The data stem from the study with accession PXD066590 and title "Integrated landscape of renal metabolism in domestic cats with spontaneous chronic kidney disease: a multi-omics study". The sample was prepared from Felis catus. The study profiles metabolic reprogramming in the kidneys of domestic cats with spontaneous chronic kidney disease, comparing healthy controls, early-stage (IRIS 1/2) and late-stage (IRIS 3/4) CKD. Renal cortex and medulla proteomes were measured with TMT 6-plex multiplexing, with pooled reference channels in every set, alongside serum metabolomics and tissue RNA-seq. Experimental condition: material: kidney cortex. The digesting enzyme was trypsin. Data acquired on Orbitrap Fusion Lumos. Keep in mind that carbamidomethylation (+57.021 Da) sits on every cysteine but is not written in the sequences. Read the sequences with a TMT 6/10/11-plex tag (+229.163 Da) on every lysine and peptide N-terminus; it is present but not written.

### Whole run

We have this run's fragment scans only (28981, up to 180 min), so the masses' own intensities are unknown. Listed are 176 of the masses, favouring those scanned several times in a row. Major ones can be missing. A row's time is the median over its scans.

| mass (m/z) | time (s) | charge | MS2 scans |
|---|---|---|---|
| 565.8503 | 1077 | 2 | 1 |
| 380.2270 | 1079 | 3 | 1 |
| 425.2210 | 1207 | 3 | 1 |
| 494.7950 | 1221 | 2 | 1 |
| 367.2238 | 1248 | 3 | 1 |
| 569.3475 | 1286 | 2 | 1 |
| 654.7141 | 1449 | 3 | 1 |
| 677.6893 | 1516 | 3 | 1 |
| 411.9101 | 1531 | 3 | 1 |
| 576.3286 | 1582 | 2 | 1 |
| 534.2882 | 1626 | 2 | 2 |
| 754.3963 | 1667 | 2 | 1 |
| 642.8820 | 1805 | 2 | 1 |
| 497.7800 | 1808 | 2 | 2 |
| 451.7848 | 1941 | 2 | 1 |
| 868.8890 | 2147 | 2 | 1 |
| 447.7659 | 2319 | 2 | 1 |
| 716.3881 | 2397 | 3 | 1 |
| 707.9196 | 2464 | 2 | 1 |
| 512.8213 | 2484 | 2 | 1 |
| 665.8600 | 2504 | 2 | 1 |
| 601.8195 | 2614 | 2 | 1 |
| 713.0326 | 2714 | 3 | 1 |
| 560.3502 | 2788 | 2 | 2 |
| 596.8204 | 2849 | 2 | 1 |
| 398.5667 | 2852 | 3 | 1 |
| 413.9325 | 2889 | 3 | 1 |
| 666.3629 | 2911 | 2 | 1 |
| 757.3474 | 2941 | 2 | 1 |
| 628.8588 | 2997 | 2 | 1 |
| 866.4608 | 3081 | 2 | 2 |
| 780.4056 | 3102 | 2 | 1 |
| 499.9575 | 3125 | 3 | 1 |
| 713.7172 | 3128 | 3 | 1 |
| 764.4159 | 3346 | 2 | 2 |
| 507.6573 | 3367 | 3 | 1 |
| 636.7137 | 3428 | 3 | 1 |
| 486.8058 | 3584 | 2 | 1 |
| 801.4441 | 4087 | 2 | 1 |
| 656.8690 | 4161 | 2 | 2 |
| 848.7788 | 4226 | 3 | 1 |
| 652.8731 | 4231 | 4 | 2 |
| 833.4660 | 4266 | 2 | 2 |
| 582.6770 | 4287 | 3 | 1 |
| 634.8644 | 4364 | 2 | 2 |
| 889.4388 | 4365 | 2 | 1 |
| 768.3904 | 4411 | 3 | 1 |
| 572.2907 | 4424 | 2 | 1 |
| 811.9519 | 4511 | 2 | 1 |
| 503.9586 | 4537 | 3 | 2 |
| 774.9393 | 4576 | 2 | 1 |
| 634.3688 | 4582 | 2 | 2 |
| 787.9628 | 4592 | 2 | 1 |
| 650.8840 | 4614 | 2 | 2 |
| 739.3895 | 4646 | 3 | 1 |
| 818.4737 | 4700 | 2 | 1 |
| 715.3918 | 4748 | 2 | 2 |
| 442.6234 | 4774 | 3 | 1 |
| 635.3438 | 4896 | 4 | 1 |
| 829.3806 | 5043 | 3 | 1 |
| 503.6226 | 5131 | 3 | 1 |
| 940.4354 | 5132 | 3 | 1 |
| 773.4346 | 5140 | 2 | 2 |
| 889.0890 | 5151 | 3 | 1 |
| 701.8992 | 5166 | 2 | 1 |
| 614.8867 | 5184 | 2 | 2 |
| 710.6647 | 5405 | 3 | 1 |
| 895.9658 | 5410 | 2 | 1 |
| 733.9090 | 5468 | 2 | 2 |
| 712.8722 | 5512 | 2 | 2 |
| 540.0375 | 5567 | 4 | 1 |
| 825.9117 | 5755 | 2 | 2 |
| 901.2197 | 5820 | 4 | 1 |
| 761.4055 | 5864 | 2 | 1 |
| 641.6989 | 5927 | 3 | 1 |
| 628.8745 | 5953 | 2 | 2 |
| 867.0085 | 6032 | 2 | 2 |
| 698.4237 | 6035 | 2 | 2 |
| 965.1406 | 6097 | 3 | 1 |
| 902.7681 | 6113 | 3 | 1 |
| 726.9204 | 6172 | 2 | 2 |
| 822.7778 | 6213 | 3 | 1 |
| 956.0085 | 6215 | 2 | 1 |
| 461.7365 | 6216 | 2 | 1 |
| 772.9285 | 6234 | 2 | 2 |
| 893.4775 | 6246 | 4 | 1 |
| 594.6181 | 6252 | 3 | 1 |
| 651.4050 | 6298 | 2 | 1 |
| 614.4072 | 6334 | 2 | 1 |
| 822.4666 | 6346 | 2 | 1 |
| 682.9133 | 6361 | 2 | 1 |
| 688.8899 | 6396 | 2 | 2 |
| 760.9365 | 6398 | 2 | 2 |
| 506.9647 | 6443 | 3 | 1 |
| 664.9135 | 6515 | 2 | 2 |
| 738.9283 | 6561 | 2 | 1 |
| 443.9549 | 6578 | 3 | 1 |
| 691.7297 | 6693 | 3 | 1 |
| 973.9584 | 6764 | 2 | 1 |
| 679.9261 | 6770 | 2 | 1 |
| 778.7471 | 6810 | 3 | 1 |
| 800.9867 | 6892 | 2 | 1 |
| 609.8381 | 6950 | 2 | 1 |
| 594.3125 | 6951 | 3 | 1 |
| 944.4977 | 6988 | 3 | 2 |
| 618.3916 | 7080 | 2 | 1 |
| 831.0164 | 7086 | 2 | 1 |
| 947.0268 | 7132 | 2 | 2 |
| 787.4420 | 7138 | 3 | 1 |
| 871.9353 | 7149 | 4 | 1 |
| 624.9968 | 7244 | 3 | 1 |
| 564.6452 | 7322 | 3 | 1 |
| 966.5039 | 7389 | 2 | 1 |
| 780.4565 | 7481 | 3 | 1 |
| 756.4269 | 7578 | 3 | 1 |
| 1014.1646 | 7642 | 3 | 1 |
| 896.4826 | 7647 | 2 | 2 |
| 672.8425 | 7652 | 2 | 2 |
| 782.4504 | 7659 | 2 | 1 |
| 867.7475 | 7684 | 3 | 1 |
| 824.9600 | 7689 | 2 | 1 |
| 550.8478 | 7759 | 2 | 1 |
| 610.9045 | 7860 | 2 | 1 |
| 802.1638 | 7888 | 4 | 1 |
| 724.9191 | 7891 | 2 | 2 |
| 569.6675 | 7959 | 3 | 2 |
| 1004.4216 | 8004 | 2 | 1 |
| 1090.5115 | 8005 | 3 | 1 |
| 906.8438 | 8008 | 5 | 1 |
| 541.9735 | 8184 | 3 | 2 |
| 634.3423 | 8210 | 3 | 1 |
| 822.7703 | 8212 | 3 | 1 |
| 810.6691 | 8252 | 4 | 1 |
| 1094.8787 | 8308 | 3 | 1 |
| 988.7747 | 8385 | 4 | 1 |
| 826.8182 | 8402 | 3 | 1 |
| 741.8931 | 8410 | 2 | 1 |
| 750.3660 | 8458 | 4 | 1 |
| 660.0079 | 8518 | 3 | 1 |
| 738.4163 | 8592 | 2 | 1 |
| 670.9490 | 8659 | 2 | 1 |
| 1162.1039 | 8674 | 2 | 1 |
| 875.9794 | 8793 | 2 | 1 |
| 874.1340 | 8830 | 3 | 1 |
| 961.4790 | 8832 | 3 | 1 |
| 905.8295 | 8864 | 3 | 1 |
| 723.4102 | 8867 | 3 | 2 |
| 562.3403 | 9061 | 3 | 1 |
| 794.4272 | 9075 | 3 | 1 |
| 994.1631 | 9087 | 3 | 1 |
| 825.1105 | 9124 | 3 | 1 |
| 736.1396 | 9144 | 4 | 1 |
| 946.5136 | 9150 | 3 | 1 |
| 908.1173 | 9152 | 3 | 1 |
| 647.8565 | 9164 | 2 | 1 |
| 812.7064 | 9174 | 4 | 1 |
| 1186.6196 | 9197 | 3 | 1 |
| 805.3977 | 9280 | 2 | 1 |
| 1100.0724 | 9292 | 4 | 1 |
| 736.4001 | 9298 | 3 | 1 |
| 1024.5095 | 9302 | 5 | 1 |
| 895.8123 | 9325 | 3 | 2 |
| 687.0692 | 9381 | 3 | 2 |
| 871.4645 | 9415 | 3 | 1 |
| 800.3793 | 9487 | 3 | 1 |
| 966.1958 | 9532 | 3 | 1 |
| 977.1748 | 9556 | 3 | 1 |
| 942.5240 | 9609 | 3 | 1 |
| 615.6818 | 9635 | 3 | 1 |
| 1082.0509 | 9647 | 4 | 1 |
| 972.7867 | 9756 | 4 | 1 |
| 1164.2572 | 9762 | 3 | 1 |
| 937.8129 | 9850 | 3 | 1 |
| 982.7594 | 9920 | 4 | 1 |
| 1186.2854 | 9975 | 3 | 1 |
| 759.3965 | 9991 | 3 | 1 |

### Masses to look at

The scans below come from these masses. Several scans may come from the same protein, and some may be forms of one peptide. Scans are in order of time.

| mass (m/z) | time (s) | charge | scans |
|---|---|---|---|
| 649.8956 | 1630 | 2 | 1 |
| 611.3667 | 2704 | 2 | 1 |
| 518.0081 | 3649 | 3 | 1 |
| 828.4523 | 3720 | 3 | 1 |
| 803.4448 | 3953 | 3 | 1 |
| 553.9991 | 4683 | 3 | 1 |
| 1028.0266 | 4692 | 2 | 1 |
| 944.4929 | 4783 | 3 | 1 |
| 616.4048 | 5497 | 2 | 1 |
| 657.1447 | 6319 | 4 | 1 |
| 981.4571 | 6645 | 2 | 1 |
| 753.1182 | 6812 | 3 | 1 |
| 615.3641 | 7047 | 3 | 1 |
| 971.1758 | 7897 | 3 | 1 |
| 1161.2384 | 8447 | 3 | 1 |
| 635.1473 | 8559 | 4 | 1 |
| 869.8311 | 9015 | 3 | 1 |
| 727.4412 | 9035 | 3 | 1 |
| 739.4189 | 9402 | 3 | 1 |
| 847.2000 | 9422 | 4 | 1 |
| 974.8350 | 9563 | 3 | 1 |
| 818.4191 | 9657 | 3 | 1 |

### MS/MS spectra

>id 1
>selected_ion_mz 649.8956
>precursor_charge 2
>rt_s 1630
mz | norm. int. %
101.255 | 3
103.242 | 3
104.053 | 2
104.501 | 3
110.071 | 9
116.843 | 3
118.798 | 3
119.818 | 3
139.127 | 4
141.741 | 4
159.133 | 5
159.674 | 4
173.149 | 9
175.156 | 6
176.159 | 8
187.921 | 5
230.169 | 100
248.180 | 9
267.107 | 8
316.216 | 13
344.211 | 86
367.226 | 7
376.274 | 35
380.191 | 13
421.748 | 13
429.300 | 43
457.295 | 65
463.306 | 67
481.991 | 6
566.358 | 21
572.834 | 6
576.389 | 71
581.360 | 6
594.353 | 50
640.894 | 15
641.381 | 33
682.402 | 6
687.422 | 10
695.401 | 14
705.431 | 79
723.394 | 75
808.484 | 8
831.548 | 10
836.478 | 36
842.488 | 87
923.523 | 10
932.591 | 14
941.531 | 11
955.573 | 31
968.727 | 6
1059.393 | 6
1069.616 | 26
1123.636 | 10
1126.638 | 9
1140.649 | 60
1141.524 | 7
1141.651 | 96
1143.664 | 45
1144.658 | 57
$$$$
Sequences that fit: {"NLHELSK": "75%"}
Matched peaks:
376.274: y1
463.306: y2
576.389: y3
705.431: y4
842.488: y5
421.748: y5++
955.573: y6
344.211: b1
457.295: b2
594.353: b3
723.394: b4
836.478: b5
687.422: y4-H2O
316.216: a1
429.300: a2
566.358: a3
695.401: a4
808.484: a5
641.381: parent-NH3++
267.107: int HE
380.191: int LHE
110.071: Imm-H
230.169: intact tag
Likely interfering peptide: HTLTQIK [z=2] - b3 581.360, b4 682.402, y5 831.548, y6 932.591

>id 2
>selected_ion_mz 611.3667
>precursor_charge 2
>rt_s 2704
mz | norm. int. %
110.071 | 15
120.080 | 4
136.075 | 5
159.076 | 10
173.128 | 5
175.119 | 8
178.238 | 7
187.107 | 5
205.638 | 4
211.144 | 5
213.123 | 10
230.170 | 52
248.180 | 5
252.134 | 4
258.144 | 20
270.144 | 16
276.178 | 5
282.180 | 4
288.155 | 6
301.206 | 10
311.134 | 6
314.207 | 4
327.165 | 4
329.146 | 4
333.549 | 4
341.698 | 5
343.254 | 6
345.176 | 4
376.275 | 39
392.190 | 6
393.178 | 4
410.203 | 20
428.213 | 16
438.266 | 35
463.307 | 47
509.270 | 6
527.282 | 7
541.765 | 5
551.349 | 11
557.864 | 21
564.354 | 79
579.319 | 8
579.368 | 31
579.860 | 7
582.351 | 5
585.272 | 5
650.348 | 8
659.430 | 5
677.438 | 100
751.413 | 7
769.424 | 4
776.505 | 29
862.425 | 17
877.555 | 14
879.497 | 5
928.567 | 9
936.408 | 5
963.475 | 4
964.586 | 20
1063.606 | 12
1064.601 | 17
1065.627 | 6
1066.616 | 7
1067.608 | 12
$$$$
Sequences that fit: no reliable match

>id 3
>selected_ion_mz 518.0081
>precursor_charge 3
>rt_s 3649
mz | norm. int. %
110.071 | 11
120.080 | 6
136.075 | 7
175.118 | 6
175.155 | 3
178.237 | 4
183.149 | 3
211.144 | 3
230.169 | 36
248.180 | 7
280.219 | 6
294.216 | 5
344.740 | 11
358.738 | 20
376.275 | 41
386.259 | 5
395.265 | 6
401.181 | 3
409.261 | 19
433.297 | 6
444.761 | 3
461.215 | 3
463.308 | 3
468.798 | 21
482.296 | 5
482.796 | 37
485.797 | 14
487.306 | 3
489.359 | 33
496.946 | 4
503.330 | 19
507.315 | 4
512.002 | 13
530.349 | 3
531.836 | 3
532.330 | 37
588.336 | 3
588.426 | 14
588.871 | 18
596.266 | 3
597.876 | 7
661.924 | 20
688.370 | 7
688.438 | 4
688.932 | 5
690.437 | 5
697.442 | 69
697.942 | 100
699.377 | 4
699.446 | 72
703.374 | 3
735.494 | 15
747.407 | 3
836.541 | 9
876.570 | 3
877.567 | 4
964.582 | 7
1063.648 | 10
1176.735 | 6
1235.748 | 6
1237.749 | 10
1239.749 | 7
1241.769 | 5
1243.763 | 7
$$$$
Sequences that fit: {"KETFVLK": "99%"}
From: Rho GDP dissociation inhibitor beta (ARHGDIB, A0ABI7ZW65)
Matched peaks:
376.275: y1
489.359: y2
588.426: y3
735.494: y4
836.541: y5
294.216: b1++
358.738: b2++
409.261: b3++
964.582: b4
482.796: b4++
1063.648: b5
532.330: b5++
1176.735: b6
588.871: b6++
699.446: b2-NH3
512.002: parent-H2O+++
120.080: Imm-F
230.169: intact tag

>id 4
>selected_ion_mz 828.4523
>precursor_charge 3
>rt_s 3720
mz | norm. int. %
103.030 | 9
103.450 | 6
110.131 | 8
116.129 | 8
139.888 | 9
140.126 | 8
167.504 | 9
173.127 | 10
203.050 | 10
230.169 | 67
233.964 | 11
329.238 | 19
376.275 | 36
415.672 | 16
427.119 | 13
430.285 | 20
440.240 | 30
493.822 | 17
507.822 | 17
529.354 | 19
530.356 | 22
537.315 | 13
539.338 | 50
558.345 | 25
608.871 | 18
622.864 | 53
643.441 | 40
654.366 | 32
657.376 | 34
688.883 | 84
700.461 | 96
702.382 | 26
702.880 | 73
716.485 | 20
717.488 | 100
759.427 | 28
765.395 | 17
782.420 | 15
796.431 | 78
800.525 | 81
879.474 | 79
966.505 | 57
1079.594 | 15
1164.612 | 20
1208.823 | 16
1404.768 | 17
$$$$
Sequences that fit: {"AKEVGATECISPQDYK": "99%"}
From: alcohol dehydrogenase (ADH1C, A0ABI7ZWV5)
Matched peaks:
376.275: y1
539.338: y2
654.366: y3
782.420: y4
879.474: y5
440.240: y5++
966.505: y6
1079.594: y7
507.822: b6++
558.345: b7++
622.864: b8++
1404.768: b9
702.880: b9++
759.427: b10++
765.395: y4-NH3
230.169: intact tag

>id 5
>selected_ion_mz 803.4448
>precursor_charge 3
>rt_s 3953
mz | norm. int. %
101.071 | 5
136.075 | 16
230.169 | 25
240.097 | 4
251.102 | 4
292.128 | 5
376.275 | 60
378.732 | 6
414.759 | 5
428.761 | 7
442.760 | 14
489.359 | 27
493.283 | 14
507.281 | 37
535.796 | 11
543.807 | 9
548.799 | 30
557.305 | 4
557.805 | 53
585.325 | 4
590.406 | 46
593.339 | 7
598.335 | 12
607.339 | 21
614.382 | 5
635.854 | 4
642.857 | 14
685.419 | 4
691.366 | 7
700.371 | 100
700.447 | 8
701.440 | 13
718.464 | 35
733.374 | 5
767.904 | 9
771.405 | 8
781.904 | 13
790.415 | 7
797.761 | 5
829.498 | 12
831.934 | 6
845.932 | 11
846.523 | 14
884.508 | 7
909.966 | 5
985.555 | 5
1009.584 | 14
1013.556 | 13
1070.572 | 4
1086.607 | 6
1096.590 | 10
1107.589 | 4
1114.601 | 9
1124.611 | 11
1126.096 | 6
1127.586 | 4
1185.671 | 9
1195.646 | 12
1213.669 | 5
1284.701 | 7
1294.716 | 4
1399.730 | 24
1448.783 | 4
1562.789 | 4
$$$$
Sequences that fit: {"RVEAAQETVADYQQTIK": "99%"}
From: Dynactin subunit 1 (DCTN1, A0ABI7YC85)
Matched peaks:
376.275: y1
489.359: y2
590.406: y3
718.464: y4
846.523: y5
1009.584: y6
1124.611: y7
1195.646: y8
1294.716: y9
614.382: b3
685.419: b4
378.732: b5++
884.508: b6
442.760: b6++
1013.556: b7
507.281: b7++
1114.601: b8
557.805: b8++
1213.669: b9
607.339: b9++
1284.701: b10
642.857: b10++
1399.730: b11
700.371: b11++
1562.789: b12
781.904: b12++
845.932: b13++
909.966: b14++
700.447: y4-H2O
701.440: y4-NH3
829.498: y5-NH3
414.759: y5-H2O++
1107.589: y7-NH3
1096.590: b8-H2O
548.799: b8-H2O++
691.366: b11-H2O++
985.555: a7
1086.607: a8
1185.671: a9
797.761: parent-NH3+++
292.128: int YQ
101.071: Imm-Q
136.075: Imm-Y
230.169: intact tag

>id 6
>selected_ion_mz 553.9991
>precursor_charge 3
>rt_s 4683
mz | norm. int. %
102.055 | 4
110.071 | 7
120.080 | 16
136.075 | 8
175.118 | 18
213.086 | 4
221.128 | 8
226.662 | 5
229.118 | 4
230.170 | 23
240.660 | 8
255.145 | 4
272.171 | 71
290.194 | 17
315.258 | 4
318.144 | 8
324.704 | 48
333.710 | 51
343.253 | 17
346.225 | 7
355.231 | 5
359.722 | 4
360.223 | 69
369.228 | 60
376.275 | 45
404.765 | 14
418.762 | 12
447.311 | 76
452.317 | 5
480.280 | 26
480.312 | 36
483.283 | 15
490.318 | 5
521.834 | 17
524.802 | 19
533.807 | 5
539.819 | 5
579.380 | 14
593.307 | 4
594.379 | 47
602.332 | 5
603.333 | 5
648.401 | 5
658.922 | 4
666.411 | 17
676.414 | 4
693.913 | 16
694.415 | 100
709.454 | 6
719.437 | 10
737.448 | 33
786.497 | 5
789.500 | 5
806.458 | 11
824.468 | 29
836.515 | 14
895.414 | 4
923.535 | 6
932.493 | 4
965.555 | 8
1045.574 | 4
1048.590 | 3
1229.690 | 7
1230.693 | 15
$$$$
Sequences that fit: {"LHVSAVETFAK": "99%"}
From: Tetratricopeptide repeat protein 38 (TTC38, A0ABI8A2M0)
Matched peaks:
376.275: y1
447.311: y2
594.379: y3
824.468: y5
923.535: y6
343.253: b1
480.312: b2
240.660: b2++
579.380: b3
290.194: b3++
666.411: b4
333.710: b4++
737.448: b5
369.228: b5++
836.515: b6
418.762: b6++
965.555: b7
483.283: b7++
533.807: b8++
806.458: y5-H2O
648.401: b4-H2O
324.704: b4-H2O++
719.437: b5-H2O
360.223: b5-H2O++
1048.590: b8-H2O
524.802: b8-H2O++
315.258: a1
452.317: a2
709.454: a5
229.118: int VE
102.055: Imm-E
110.071: Imm-H
120.080: Imm-F
230.170: intact tag

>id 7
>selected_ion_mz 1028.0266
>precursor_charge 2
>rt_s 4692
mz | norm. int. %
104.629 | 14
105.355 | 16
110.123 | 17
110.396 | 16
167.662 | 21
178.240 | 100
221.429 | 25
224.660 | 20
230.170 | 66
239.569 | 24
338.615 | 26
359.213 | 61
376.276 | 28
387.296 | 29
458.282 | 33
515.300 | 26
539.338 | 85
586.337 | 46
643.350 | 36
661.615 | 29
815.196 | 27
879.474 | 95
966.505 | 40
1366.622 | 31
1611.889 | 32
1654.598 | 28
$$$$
Relative to scan 4, this peptide measures about 428.30 Da lighter. The peaks in common include that scan's y1, y2, y5 and y6.
Sequences that fit: {"EVGATECISPQDYK": "99%"}
From: alcohol dehydrogenase (ADH1C, A0ABI7ZWV5)
Matched peaks:
376.276: y1
539.338: y2
879.474: y5
966.505: y6
359.213: b1
458.282: b2
515.300: b3
586.337: b4
230.170: intact tag

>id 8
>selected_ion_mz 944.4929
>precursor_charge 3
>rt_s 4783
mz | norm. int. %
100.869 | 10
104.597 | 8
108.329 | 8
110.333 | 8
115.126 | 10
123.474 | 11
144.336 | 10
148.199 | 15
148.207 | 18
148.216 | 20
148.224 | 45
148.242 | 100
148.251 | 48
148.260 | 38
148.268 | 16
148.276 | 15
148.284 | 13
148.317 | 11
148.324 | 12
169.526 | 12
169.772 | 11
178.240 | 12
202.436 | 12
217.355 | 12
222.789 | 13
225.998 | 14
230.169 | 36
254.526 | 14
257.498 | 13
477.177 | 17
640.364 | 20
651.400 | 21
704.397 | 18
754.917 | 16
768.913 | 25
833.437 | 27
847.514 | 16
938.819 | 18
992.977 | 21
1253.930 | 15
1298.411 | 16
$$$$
Sequences that fit: {"EMKPPTHQEEWEAEFQK": "90%"}
From: Cytochrome c oxidase assembly homolog COX15 (COX15, A0ABI7YH45)
Matched peaks:
651.400: y3
992.977: y14++
847.514: b3
640.364: b7++
704.397: b8++
768.913: b9++
833.437: b10++
938.819: parent-NH3+++
230.169: intact tag

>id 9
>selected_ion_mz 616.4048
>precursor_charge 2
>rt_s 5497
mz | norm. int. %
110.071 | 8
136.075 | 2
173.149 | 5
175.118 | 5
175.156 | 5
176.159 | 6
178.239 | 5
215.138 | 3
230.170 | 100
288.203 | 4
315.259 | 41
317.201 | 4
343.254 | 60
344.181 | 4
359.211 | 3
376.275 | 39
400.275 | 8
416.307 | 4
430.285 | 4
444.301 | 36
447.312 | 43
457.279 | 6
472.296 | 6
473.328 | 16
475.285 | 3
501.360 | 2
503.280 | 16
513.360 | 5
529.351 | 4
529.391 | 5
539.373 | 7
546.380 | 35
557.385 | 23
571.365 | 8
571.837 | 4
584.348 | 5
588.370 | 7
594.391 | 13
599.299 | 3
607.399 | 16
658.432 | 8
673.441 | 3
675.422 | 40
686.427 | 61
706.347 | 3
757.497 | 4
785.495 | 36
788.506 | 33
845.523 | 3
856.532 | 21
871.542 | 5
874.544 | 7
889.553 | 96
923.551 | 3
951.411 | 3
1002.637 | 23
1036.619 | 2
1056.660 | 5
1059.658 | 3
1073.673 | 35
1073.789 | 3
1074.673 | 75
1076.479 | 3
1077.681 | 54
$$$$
Sequences that fit: {"ITLEVAK": "99%"}
From: V-type proton ATPase catalytic subunit A (ATP6V1A, A0ABI7XGE4)
Matched peaks:
376.275: y1
447.312: y2
546.380: y3
675.422: y4
788.506: y5
889.553: y6
343.254: b1
444.301: b2
557.385: b3
686.427: b4
785.495: b5
856.532: b6
430.285: y2-NH3
529.351: y3-NH3
871.542: y6-H2O
539.373: b3-H2O
315.259: a1
416.307: a2
529.391: a3
658.432: a4
757.497: a5
607.399: parent-H2O++
215.138: int TL
344.181: int TLE
230.170: intact tag

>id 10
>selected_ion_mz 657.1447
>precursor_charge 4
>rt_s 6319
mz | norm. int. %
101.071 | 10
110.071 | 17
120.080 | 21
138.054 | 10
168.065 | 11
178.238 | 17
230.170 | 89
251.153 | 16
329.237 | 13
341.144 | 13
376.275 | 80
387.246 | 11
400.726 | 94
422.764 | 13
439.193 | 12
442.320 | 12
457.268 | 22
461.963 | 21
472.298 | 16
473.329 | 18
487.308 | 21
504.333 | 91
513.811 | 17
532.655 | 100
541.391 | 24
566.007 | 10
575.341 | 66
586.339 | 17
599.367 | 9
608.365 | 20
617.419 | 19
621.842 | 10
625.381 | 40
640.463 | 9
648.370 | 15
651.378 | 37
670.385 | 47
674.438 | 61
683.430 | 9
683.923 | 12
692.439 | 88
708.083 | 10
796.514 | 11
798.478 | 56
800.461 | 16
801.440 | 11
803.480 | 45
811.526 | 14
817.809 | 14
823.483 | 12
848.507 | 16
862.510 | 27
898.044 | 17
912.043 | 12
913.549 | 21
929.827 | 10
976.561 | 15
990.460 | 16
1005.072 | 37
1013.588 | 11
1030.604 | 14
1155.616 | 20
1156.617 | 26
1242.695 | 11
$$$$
Sequences that fit: {"RDAIDLIKPDQVEGIQK": "99%"}
From: Ribosome receptor lysine/proline rich domain-containing protein (KTN1, A0ABI7YLP5)
Matched peaks:
376.275: y1
504.333: y2
617.419: y3
674.438: y4
803.480: y5
1030.604: y7
1242.695: y9
621.842: y9++
251.153: b2++
400.726: b5++
457.268: b6++
513.811: b7++
692.439: b8++
461.963: b8+++
798.478: b10++
532.655: b10+++
862.510: b11++
575.341: b11+++
912.043: b12++
608.365: b12+++
976.561: b13++
651.378: b13+++
1005.072: b14++
670.385: b14+++
708.083: b15+++
487.308: y2-NH3
1013.588: y7-NH3
848.507: y11-NH3++
683.430: b8-H2O++
683.923: b8-NH3++
341.144: int PDQ
101.071: Imm-Q
230.170: intact tag

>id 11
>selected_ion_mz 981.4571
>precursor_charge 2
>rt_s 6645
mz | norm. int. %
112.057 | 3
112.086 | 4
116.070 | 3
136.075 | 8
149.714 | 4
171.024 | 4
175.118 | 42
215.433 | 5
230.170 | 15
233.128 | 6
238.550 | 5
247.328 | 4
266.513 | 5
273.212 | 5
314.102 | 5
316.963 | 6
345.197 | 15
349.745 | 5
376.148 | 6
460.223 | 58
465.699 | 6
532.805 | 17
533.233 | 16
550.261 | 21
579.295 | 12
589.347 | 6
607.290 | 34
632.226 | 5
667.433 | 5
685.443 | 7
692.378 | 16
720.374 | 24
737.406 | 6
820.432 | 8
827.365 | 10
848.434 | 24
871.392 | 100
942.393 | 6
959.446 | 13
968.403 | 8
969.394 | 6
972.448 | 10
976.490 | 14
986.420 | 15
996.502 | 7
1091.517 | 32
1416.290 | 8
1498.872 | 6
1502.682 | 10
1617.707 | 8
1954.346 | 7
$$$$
Sequences that fit: {"DDFLQQN(deam)GYTPYDR": "99%"}
From: V-type proton ATPase catalytic subunit A (ATP6V1A, A0ABI7XGE4)
Matched peaks:
175.118: y1
550.261: y4
871.392: y7
986.420: y8
1502.682: y12
1617.707: y13
345.197: b1
460.223: b2
607.290: b3
720.374: b4
848.434: b5
976.490: b6
1091.517: b7
533.233: y4-NH3
968.403: y8-H2O
969.394: y8-NH3
579.295: a3
692.378: a4
820.432: a5
972.448: parent-H2O++
376.148: int PYD
112.086: Imm-R-NH3
136.075: Imm-Y
230.170: intact tag

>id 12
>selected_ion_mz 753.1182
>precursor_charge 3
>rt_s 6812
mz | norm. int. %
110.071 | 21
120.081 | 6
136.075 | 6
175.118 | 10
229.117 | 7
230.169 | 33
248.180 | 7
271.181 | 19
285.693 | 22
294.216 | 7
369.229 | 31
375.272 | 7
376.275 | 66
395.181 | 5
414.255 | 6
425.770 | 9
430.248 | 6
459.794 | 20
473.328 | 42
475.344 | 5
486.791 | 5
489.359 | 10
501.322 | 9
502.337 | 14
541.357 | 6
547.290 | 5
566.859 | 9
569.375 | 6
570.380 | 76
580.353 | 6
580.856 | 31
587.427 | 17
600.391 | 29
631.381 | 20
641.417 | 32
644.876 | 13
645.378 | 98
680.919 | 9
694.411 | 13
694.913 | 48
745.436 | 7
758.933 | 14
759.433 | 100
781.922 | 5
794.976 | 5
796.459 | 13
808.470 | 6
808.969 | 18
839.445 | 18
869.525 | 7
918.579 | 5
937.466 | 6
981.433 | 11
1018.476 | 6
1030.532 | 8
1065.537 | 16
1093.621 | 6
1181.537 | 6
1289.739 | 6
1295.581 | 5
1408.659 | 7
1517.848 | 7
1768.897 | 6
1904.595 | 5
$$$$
Sequences that fit: {"KPFSIEEVEVAPPK": "99%"}
From: alcohol dehydrogenase (ADH1C, A0ABI7ZWV5)
Matched peaks:
376.275: y1
473.328: y2
570.380: y3
285.693: y3++
641.417: y4
869.525: y6
587.427: b1
294.216: b1++
918.579: b4
459.794: b4++
580.856: b6++
1289.739: b7
645.378: b7++
694.913: b8++
1517.848: b9
759.433: b9++
808.969: b10++
229.117: int EV
120.081: Imm-F
230.169: intact tag

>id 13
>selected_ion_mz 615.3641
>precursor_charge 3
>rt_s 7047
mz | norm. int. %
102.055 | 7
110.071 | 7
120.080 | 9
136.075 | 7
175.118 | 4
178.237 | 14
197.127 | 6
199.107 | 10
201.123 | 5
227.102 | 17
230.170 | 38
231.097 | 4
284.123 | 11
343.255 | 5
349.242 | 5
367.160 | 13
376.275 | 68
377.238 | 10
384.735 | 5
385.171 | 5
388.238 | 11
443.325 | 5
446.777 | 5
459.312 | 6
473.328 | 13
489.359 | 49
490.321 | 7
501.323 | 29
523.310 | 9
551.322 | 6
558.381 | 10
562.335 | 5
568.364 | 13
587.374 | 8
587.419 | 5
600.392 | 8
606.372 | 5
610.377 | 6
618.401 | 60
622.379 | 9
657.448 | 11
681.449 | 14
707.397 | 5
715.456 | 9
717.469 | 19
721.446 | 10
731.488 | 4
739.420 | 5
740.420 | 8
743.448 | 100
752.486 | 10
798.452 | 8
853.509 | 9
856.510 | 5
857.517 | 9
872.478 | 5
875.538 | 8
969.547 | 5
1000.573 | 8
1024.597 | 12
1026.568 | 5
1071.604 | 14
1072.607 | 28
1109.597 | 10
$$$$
Sequences that fit: {"ASILEPEGTVEIK": "99%"}
From: acetyl-CoA carboxylase (ACACB, A0ABI8AE72)
Matched peaks:
376.275: y1
489.359: y2
618.401: y3
717.469: y4
875.538: y6
551.322: y8++
388.238: b2
501.323: b3
743.448: b5
969.547: b7
1026.568: b8
600.392: y3-H2O
1109.597: b9-H2O
473.328: a3
715.456: a5
199.107: int EP-CO
201.123: int SI
227.102: int EP
284.123: int PEG
385.171: int PEGT
102.055: Imm-E
230.170: intact tag
Likely interfering peptide: LGPALATGNVVVM(ox)K [z=3] - y2 523.310, b4 568.364, y3 622.379, b5 681.449, y4 721.446, b6 752.486, b9 1024.597

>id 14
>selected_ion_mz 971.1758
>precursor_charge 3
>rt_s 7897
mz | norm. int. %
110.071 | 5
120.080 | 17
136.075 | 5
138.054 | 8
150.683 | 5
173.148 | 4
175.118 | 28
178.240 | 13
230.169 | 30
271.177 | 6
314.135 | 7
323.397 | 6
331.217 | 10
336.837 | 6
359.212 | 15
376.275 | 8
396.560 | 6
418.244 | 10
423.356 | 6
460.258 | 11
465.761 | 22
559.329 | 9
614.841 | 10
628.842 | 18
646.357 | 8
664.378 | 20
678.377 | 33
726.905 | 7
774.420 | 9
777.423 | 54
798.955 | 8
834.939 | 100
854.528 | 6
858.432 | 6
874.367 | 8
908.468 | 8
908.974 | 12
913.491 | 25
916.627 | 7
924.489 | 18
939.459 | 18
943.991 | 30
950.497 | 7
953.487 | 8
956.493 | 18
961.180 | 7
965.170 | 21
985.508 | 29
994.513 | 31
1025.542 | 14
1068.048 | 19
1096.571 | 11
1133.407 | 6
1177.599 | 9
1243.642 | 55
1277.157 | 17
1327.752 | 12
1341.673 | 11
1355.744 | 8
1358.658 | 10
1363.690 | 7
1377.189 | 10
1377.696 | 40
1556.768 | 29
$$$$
Sequences that fit: {"ETVSQRPGATVPTDFATFPSSAFLR": "99%"}
From: Dynactin subunit 1 (DCTN1, A0ABI7YC85)
Matched peaks:
175.118: y1
777.423: y7
924.489: y8
1025.542: y9
1096.571: y10
1243.642: y11
1358.658: y12
1556.768: y14
1277.157: y24++
359.212: b1
460.258: b2
559.329: b3
646.357: b4
774.420: b5
465.761: b6++
628.842: b10++
1355.744: b11
678.377: b11++
726.905: b12++
834.939: b14++
908.468: b15++
943.991: b16++
994.513: b17++
1068.048: b18++
271.177: y2-NH3
418.244: y3-NH3
913.491: b6-NH3
985.508: b17-H2O++
331.217: a1
1327.752: a11
965.170: parent-H2O+++
314.135: int PTD
120.080: Imm-F
230.169: intact tag
908.974: b15++ 13C

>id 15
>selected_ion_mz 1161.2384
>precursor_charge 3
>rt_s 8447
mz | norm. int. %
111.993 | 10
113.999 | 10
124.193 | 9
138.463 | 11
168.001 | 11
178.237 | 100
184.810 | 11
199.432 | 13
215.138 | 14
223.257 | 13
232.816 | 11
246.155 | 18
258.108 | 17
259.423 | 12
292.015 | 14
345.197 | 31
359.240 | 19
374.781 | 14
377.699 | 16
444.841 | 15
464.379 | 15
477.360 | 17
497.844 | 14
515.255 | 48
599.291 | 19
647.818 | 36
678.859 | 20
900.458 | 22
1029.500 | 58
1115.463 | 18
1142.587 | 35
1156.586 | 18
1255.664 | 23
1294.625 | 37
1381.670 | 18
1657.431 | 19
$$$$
Sequences that fit: {"DPQTTQELLTTLQDASESPGENCQHLLAR": "90%"}
From: Tetratricopeptide repeat protein 38 (TTC38, A0ABI8A2M0)
Matched peaks:
246.155: y2
359.240: y3
599.291: y10++
1294.625: y11
647.818: y11++
1381.670: y12
345.197: b1
900.458: b6
1029.500: b7
1142.587: b8
1255.664: b9
215.138: int LT
258.108: int QE

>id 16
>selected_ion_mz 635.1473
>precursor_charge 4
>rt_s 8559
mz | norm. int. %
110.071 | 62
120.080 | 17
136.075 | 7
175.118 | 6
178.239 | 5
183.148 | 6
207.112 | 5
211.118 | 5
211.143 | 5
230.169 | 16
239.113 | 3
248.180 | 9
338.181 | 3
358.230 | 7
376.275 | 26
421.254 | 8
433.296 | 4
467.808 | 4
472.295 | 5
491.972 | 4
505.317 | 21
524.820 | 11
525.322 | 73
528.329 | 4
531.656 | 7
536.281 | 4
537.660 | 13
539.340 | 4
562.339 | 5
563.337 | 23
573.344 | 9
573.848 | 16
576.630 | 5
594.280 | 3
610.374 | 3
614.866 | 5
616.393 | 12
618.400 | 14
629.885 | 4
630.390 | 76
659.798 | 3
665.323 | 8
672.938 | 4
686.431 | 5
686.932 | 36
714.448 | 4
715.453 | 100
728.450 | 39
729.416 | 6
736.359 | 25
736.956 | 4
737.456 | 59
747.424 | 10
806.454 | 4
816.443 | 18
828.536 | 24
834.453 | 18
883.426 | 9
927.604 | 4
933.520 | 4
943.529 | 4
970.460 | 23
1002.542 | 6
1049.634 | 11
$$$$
Sequences that fit: {"KFSLDPLITHVLPLEK": "99%"}
From: alcohol dehydrogenase (ADH1C, A0ABI7ZWV5)
Matched peaks:
376.275: y1
505.317: y2
618.400: y3
715.453: y4
358.230: y4++
828.536: y5
927.604: y6
467.808: b4++
1049.634: b5
525.322: b5++
573.848: b6++
630.390: b7++
686.932: b8++
737.456: b9++
537.660: b10+++
728.450: b9-H2O++
183.148: int PL-CO
211.118: int TH-CO
211.143: int PL
239.113: int TH
338.181: int THV
110.071: Imm-H
120.080: Imm-F
230.169: intact tag
Likely interfering peptide: LYGPSSVSFAEDFVR [z=3] - y1 175.118, y3 421.254, y4 536.281, b3 563.337, y5 665.323, y6 736.359, b5 747.424, b6 834.453, y7 883.426, b7 933.520, y8 970.460

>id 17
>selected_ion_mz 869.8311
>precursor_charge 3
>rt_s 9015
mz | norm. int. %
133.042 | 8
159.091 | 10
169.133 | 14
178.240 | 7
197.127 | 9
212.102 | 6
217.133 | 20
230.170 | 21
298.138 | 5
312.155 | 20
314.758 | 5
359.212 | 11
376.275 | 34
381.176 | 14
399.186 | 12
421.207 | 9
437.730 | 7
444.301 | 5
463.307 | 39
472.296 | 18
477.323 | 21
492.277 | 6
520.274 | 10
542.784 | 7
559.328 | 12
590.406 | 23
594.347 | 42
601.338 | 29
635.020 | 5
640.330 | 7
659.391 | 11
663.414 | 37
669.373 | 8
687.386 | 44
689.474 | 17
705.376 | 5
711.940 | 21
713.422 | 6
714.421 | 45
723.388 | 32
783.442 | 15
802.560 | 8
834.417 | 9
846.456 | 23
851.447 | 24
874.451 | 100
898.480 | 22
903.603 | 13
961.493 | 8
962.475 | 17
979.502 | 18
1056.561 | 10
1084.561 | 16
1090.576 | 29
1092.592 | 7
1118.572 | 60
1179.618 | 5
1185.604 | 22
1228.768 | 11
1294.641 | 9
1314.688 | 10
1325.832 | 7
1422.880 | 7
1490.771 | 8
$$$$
Sequences that fit: {"EISQPNWTPPPEVTLVLTK": "99%"}
From: Protein disulfide-isomerase (PDIA4, A0ABI8A4T8)
Matched peaks:
376.275: y1
477.323: y2
590.406: y3
689.474: y4
802.560: y5
903.603: y6
1228.768: y9
1325.832: y10
663.414: y10++
1422.880: y11
711.940: y11++
359.212: b1
472.296: b2
559.328: b3
687.386: b4
898.480: b6
1084.561: b7
1185.604: b8
669.373: b4-H2O
444.301: a2
659.391: a4
1056.561: a7
421.207: int PPPE
520.274: int PPPEV
159.091: Imm-W
230.170: intact tag

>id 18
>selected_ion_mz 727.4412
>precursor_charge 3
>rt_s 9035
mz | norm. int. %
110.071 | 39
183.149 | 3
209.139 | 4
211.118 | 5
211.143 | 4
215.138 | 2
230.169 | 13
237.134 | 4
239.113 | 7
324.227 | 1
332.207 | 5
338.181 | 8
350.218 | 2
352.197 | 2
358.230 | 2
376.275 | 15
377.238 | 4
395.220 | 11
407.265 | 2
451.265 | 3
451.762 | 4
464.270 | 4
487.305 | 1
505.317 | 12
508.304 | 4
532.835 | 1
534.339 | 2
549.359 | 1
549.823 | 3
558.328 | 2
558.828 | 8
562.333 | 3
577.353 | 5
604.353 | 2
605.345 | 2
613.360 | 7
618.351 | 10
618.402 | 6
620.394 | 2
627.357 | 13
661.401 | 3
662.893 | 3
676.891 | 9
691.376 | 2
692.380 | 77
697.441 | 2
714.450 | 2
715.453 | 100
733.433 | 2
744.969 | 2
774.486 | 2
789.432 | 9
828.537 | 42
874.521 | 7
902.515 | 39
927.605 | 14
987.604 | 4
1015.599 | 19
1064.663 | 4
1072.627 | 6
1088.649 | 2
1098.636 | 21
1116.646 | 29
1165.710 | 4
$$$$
Relative to scan 16, this peptide measures about 357.26 Da lighter. The peaks in common include scan 16's y1, y2, y3, y4, y4++, y5 and y6. Moved by the same mass: that scan's b5 to 692.380 (b4 here).
Sequences that fit: {"FSLDPLITHVLPLEK": "99%"}
From: alcohol dehydrogenase (ADH1C, A0ABI7ZWV5)
Matched peaks:
376.275: y1
505.317: y2
618.402: y3
715.453: y4
358.230: y4++
828.537: y5
927.605: y6
1064.663: y7
532.835: y7++
1165.710: y8
744.969: y11++
377.238: b1
464.270: b2
577.353: b3
692.380: b4
789.432: b5
902.515: b6
1015.599: b7
1116.646: b8
627.357: b9++
676.891: b10++
733.433: b11++
487.305: y2-H2O
697.441: y4-H2O
1098.636: b8-H2O
618.351: b9-H2O++
549.359: a3
874.521: a6
987.604: a7
1088.649: a8
183.149: int PL-CO
209.139: int HV-CO
211.118: int TH-CO
211.143: int PL
215.138: int IT
237.134: int HV
239.113: int TH
324.227: int PLI
338.181: int THV
350.218: int HVL
352.197: int ITH
451.265: int ITHV
562.333: int PLITH
661.401: int PLITHV
110.071: Imm-H
230.169: intact tag

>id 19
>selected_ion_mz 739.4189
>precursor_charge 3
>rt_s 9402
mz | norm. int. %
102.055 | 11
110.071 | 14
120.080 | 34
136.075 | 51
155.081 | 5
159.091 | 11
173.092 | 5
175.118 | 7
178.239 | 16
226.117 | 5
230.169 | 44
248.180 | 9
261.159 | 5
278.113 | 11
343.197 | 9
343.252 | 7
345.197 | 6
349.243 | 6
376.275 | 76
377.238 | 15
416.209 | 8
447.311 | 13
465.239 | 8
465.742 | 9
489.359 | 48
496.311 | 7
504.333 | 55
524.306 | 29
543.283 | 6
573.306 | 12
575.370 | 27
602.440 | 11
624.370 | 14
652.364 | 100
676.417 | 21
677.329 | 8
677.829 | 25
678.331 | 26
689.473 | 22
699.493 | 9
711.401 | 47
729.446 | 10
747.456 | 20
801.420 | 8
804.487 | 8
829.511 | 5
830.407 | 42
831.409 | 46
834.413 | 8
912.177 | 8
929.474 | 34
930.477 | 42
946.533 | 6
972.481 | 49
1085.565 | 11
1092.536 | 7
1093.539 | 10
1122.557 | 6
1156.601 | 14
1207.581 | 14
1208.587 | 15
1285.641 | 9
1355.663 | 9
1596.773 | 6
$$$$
Sequences that fit: {"LLDDN(deam)GNIAEELSILK": "95%"}
From: Selenoprotein F (SELENOF, A0ABI7YRJ7)
Matched peaks:
376.275: y1
489.359: y2
602.440: y3
689.473: y4
343.252: b1
801.420: b5
972.481: b7
1085.565: b8
1156.601: b9
1285.641: b10
102.055: Imm-E
230.169: intact tag

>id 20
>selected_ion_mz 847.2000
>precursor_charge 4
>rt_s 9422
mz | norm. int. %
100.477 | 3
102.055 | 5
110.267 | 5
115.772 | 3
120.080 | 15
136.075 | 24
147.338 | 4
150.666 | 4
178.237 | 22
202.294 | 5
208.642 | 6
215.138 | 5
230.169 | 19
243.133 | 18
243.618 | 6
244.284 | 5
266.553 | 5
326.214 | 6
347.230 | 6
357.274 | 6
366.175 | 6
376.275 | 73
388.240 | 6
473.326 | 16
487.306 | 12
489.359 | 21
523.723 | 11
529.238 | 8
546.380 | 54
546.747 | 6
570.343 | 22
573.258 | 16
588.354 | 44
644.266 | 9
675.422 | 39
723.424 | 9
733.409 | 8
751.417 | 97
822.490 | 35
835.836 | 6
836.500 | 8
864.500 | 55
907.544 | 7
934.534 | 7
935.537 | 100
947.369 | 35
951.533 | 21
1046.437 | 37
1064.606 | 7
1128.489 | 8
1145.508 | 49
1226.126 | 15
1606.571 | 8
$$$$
Sequences that fit: {"GTVTYIAPPGNYDTSDVVLELEFEGIK": "99%"}
From: V-type proton ATPase catalytic subunit A (ATP6V1A, A0ABI7XGE4)
Matched peaks:
376.275: y1
489.359: y2
546.380: y3
675.422: y4
822.490: y5
951.533: y6
1064.606: y7
1226.126: y20++
388.240: b2
487.306: b3
588.354: b4
751.417: b5
864.500: b6
935.537: b7
570.343: b4-H2O
733.409: b5-H2O
723.424: a5
907.544: a7
215.138: int LE-CO
243.133: int LE
366.175: int PPGN
529.238: int PPGNY
644.266: int PPGNYD
102.055: Imm-E
120.080: Imm-F
136.075: Imm-Y
230.169: intact tag

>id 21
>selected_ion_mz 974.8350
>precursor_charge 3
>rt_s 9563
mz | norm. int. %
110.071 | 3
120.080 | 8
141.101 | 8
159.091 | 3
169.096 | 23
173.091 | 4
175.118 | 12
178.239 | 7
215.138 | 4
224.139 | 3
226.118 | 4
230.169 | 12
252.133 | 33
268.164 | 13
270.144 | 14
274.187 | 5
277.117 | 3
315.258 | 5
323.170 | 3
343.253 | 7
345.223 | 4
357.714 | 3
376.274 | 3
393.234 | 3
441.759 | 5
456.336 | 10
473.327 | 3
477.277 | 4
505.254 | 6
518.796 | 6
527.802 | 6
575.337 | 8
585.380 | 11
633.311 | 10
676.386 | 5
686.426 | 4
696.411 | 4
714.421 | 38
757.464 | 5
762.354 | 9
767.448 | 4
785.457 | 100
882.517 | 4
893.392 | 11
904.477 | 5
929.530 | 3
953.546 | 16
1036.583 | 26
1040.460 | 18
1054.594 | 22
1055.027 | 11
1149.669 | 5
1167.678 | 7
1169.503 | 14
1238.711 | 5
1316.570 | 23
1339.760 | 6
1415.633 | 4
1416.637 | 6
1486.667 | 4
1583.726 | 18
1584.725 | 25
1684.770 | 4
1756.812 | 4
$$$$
Sequences that fit: {"IIEEAPATIATPAVFEFMEQCAVR": "99%"}
From: acetyl-CoA carboxylase (ACACB, A0ABI8AE72)
Matched peaks:
175.118: y1
274.187: y2
345.223: y3
505.254: y4
633.311: y5
762.354: y6
893.392: y7
1040.460: y8
1169.503: y9
1316.570: y10
1415.633: y11
1486.667: y12
1583.726: y13
1684.770: y14
343.253: b1
456.336: b2
585.380: b3
714.421: b4
785.457: b5
882.517: b6
953.546: b7
1054.594: b8
1167.678: b9
1238.711: b10
1339.760: b11
696.411: b4-H2O
767.448: b5-H2O
1036.583: b8-H2O
1149.669: b9-H2O
315.258: a1
686.426: a4
757.464: a5
141.101: int AP-CO
169.096: int AP
173.091: int AT
215.138: int TI
252.133: int PAT-H2O
268.164: int PAV
270.144: int PAT
277.117: int FE
120.080: Imm-F
230.169: intact tag
1416.637: y11 13C
1584.725: y13 13C

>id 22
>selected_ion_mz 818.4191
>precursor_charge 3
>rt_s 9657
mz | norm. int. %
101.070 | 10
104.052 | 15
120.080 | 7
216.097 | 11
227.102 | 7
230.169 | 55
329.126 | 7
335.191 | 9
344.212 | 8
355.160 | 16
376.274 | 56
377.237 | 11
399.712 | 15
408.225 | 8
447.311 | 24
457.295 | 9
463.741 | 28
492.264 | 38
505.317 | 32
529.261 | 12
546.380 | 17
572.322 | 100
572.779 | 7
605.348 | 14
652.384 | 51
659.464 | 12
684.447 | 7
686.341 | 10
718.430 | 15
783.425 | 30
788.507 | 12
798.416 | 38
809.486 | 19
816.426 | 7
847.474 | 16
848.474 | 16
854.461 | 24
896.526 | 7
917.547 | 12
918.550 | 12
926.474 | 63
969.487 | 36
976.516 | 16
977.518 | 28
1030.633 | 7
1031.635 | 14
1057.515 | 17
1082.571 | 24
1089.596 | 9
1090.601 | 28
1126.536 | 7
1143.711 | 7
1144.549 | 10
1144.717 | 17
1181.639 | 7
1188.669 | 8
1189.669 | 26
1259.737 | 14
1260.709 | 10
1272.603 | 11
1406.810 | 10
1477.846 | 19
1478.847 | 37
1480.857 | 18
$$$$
Sequences that fit: {"NLDPEQMSQVLDAMFEK": "99%"}
From: Cyclic nucleotide-binding domain-containing protein (PRKAR2B, A0ABI7XAI9)
Matched peaks:
376.274: y1
505.317: y2
652.384: y3
783.425: y4
854.461: y5
969.487: y6
1082.571: y7
1181.639: y8
344.212: b1
457.295: b2
572.322: b3
798.416: b5
926.474: b6
1057.515: b7
1144.549: b8
1272.603: b9
1126.536: b8-H2O
216.097: int SQ
227.102: int PE
355.160: int PEQ
101.070: Imm-Q
104.052: Imm-M
120.080: Imm-F
230.169: intact tag

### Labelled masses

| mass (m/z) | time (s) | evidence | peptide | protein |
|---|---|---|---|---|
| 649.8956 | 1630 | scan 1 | NLHELSK (uncertain) | - |
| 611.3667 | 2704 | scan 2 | not assigned | - |
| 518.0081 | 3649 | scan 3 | KETFVLK | ARHGDIB |
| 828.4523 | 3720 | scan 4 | AKEVGATECISPQDYK | ADH1C |
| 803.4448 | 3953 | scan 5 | RVEAAQETVADYQQTIK | DCTN1 |
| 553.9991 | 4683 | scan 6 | LHVSAVETFAK | TTC38 |
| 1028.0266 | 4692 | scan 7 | EVGATECISPQDYK | ADH1C |
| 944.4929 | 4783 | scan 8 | EMKPPTHQEEWEAEFQK | COX15 |
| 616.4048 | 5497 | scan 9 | ITLEVAK | ATP6V1A |
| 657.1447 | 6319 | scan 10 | RDAIDLIKPDQVEGIQK | KTN1 |
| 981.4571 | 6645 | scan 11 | DDFLQQN(deam)GYTPYDR | ATP6V1A |
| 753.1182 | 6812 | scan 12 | KPFSIEEVEVAPPK | ADH1C |
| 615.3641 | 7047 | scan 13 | ASILEPEGTVEIK | ACACB |
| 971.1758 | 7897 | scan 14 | ETVSQRPGATVPTDFATFPSSAFLR | DCTN1 |
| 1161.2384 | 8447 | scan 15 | DPQTTQELLTTLQDASESPGENCQHLLAR | TTC38 |
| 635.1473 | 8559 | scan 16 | KFSLDPLITHVLPLEK | ADH1C |
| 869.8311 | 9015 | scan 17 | EISQPNWTPPPEVTLVLTK | PDIA4 |
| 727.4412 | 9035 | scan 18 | FSLDPLITHVLPLEK | ADH1C |
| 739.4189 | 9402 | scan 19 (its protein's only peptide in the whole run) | LLDDN(deam)GNIAEELSILK | SELENOF (rests on one peptide) |
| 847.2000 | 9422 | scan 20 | GTVTYIAPPGNYDTSDVVLELEFEGIK | ATP6V1A |
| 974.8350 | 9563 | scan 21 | IIEEAPATIATPAVFEFMEQCAVR | ACACB |
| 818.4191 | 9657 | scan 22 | NLDPEQMSQVLDAMFEK | PRKAR2B |

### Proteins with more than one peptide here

- Scans 4, 7, 12, 16 and 18: 5 peptides of alcohol dehydrogenase (ADH1C, A0ABI7ZWV5). These scans cover residues 20-33, 233-248 and 340-355 of its 375 residues.
- Scans 5 and 14: 2 peptides of Dynactin subunit 1 (DCTN1, A0ABI7YC85). These scans cover residues 502-518 and 1210-1234 of its 1279 residues.
- Scans 6 and 15: 2 peptides of Tetratricopeptide repeat protein 38 (TTC38, A0ABI8A2M0). These scans cover residues 111-121 and 305-333 of its 429 residues.
- Scans 9, 11 and 20: 3 peptides of V-type proton ATPase catalytic subunit A (ATP6V1A, A0ABI7XGE4). These scans cover residues 175-201, 508-514 and 518-531 of its 618 residues.
- Scans 13 and 21: 2 peptides of acetyl-CoA carboxylase (ACACB, A0ABI8AE72). These scans cover residues 528-551 and 2224-2236 of its 2456 residues.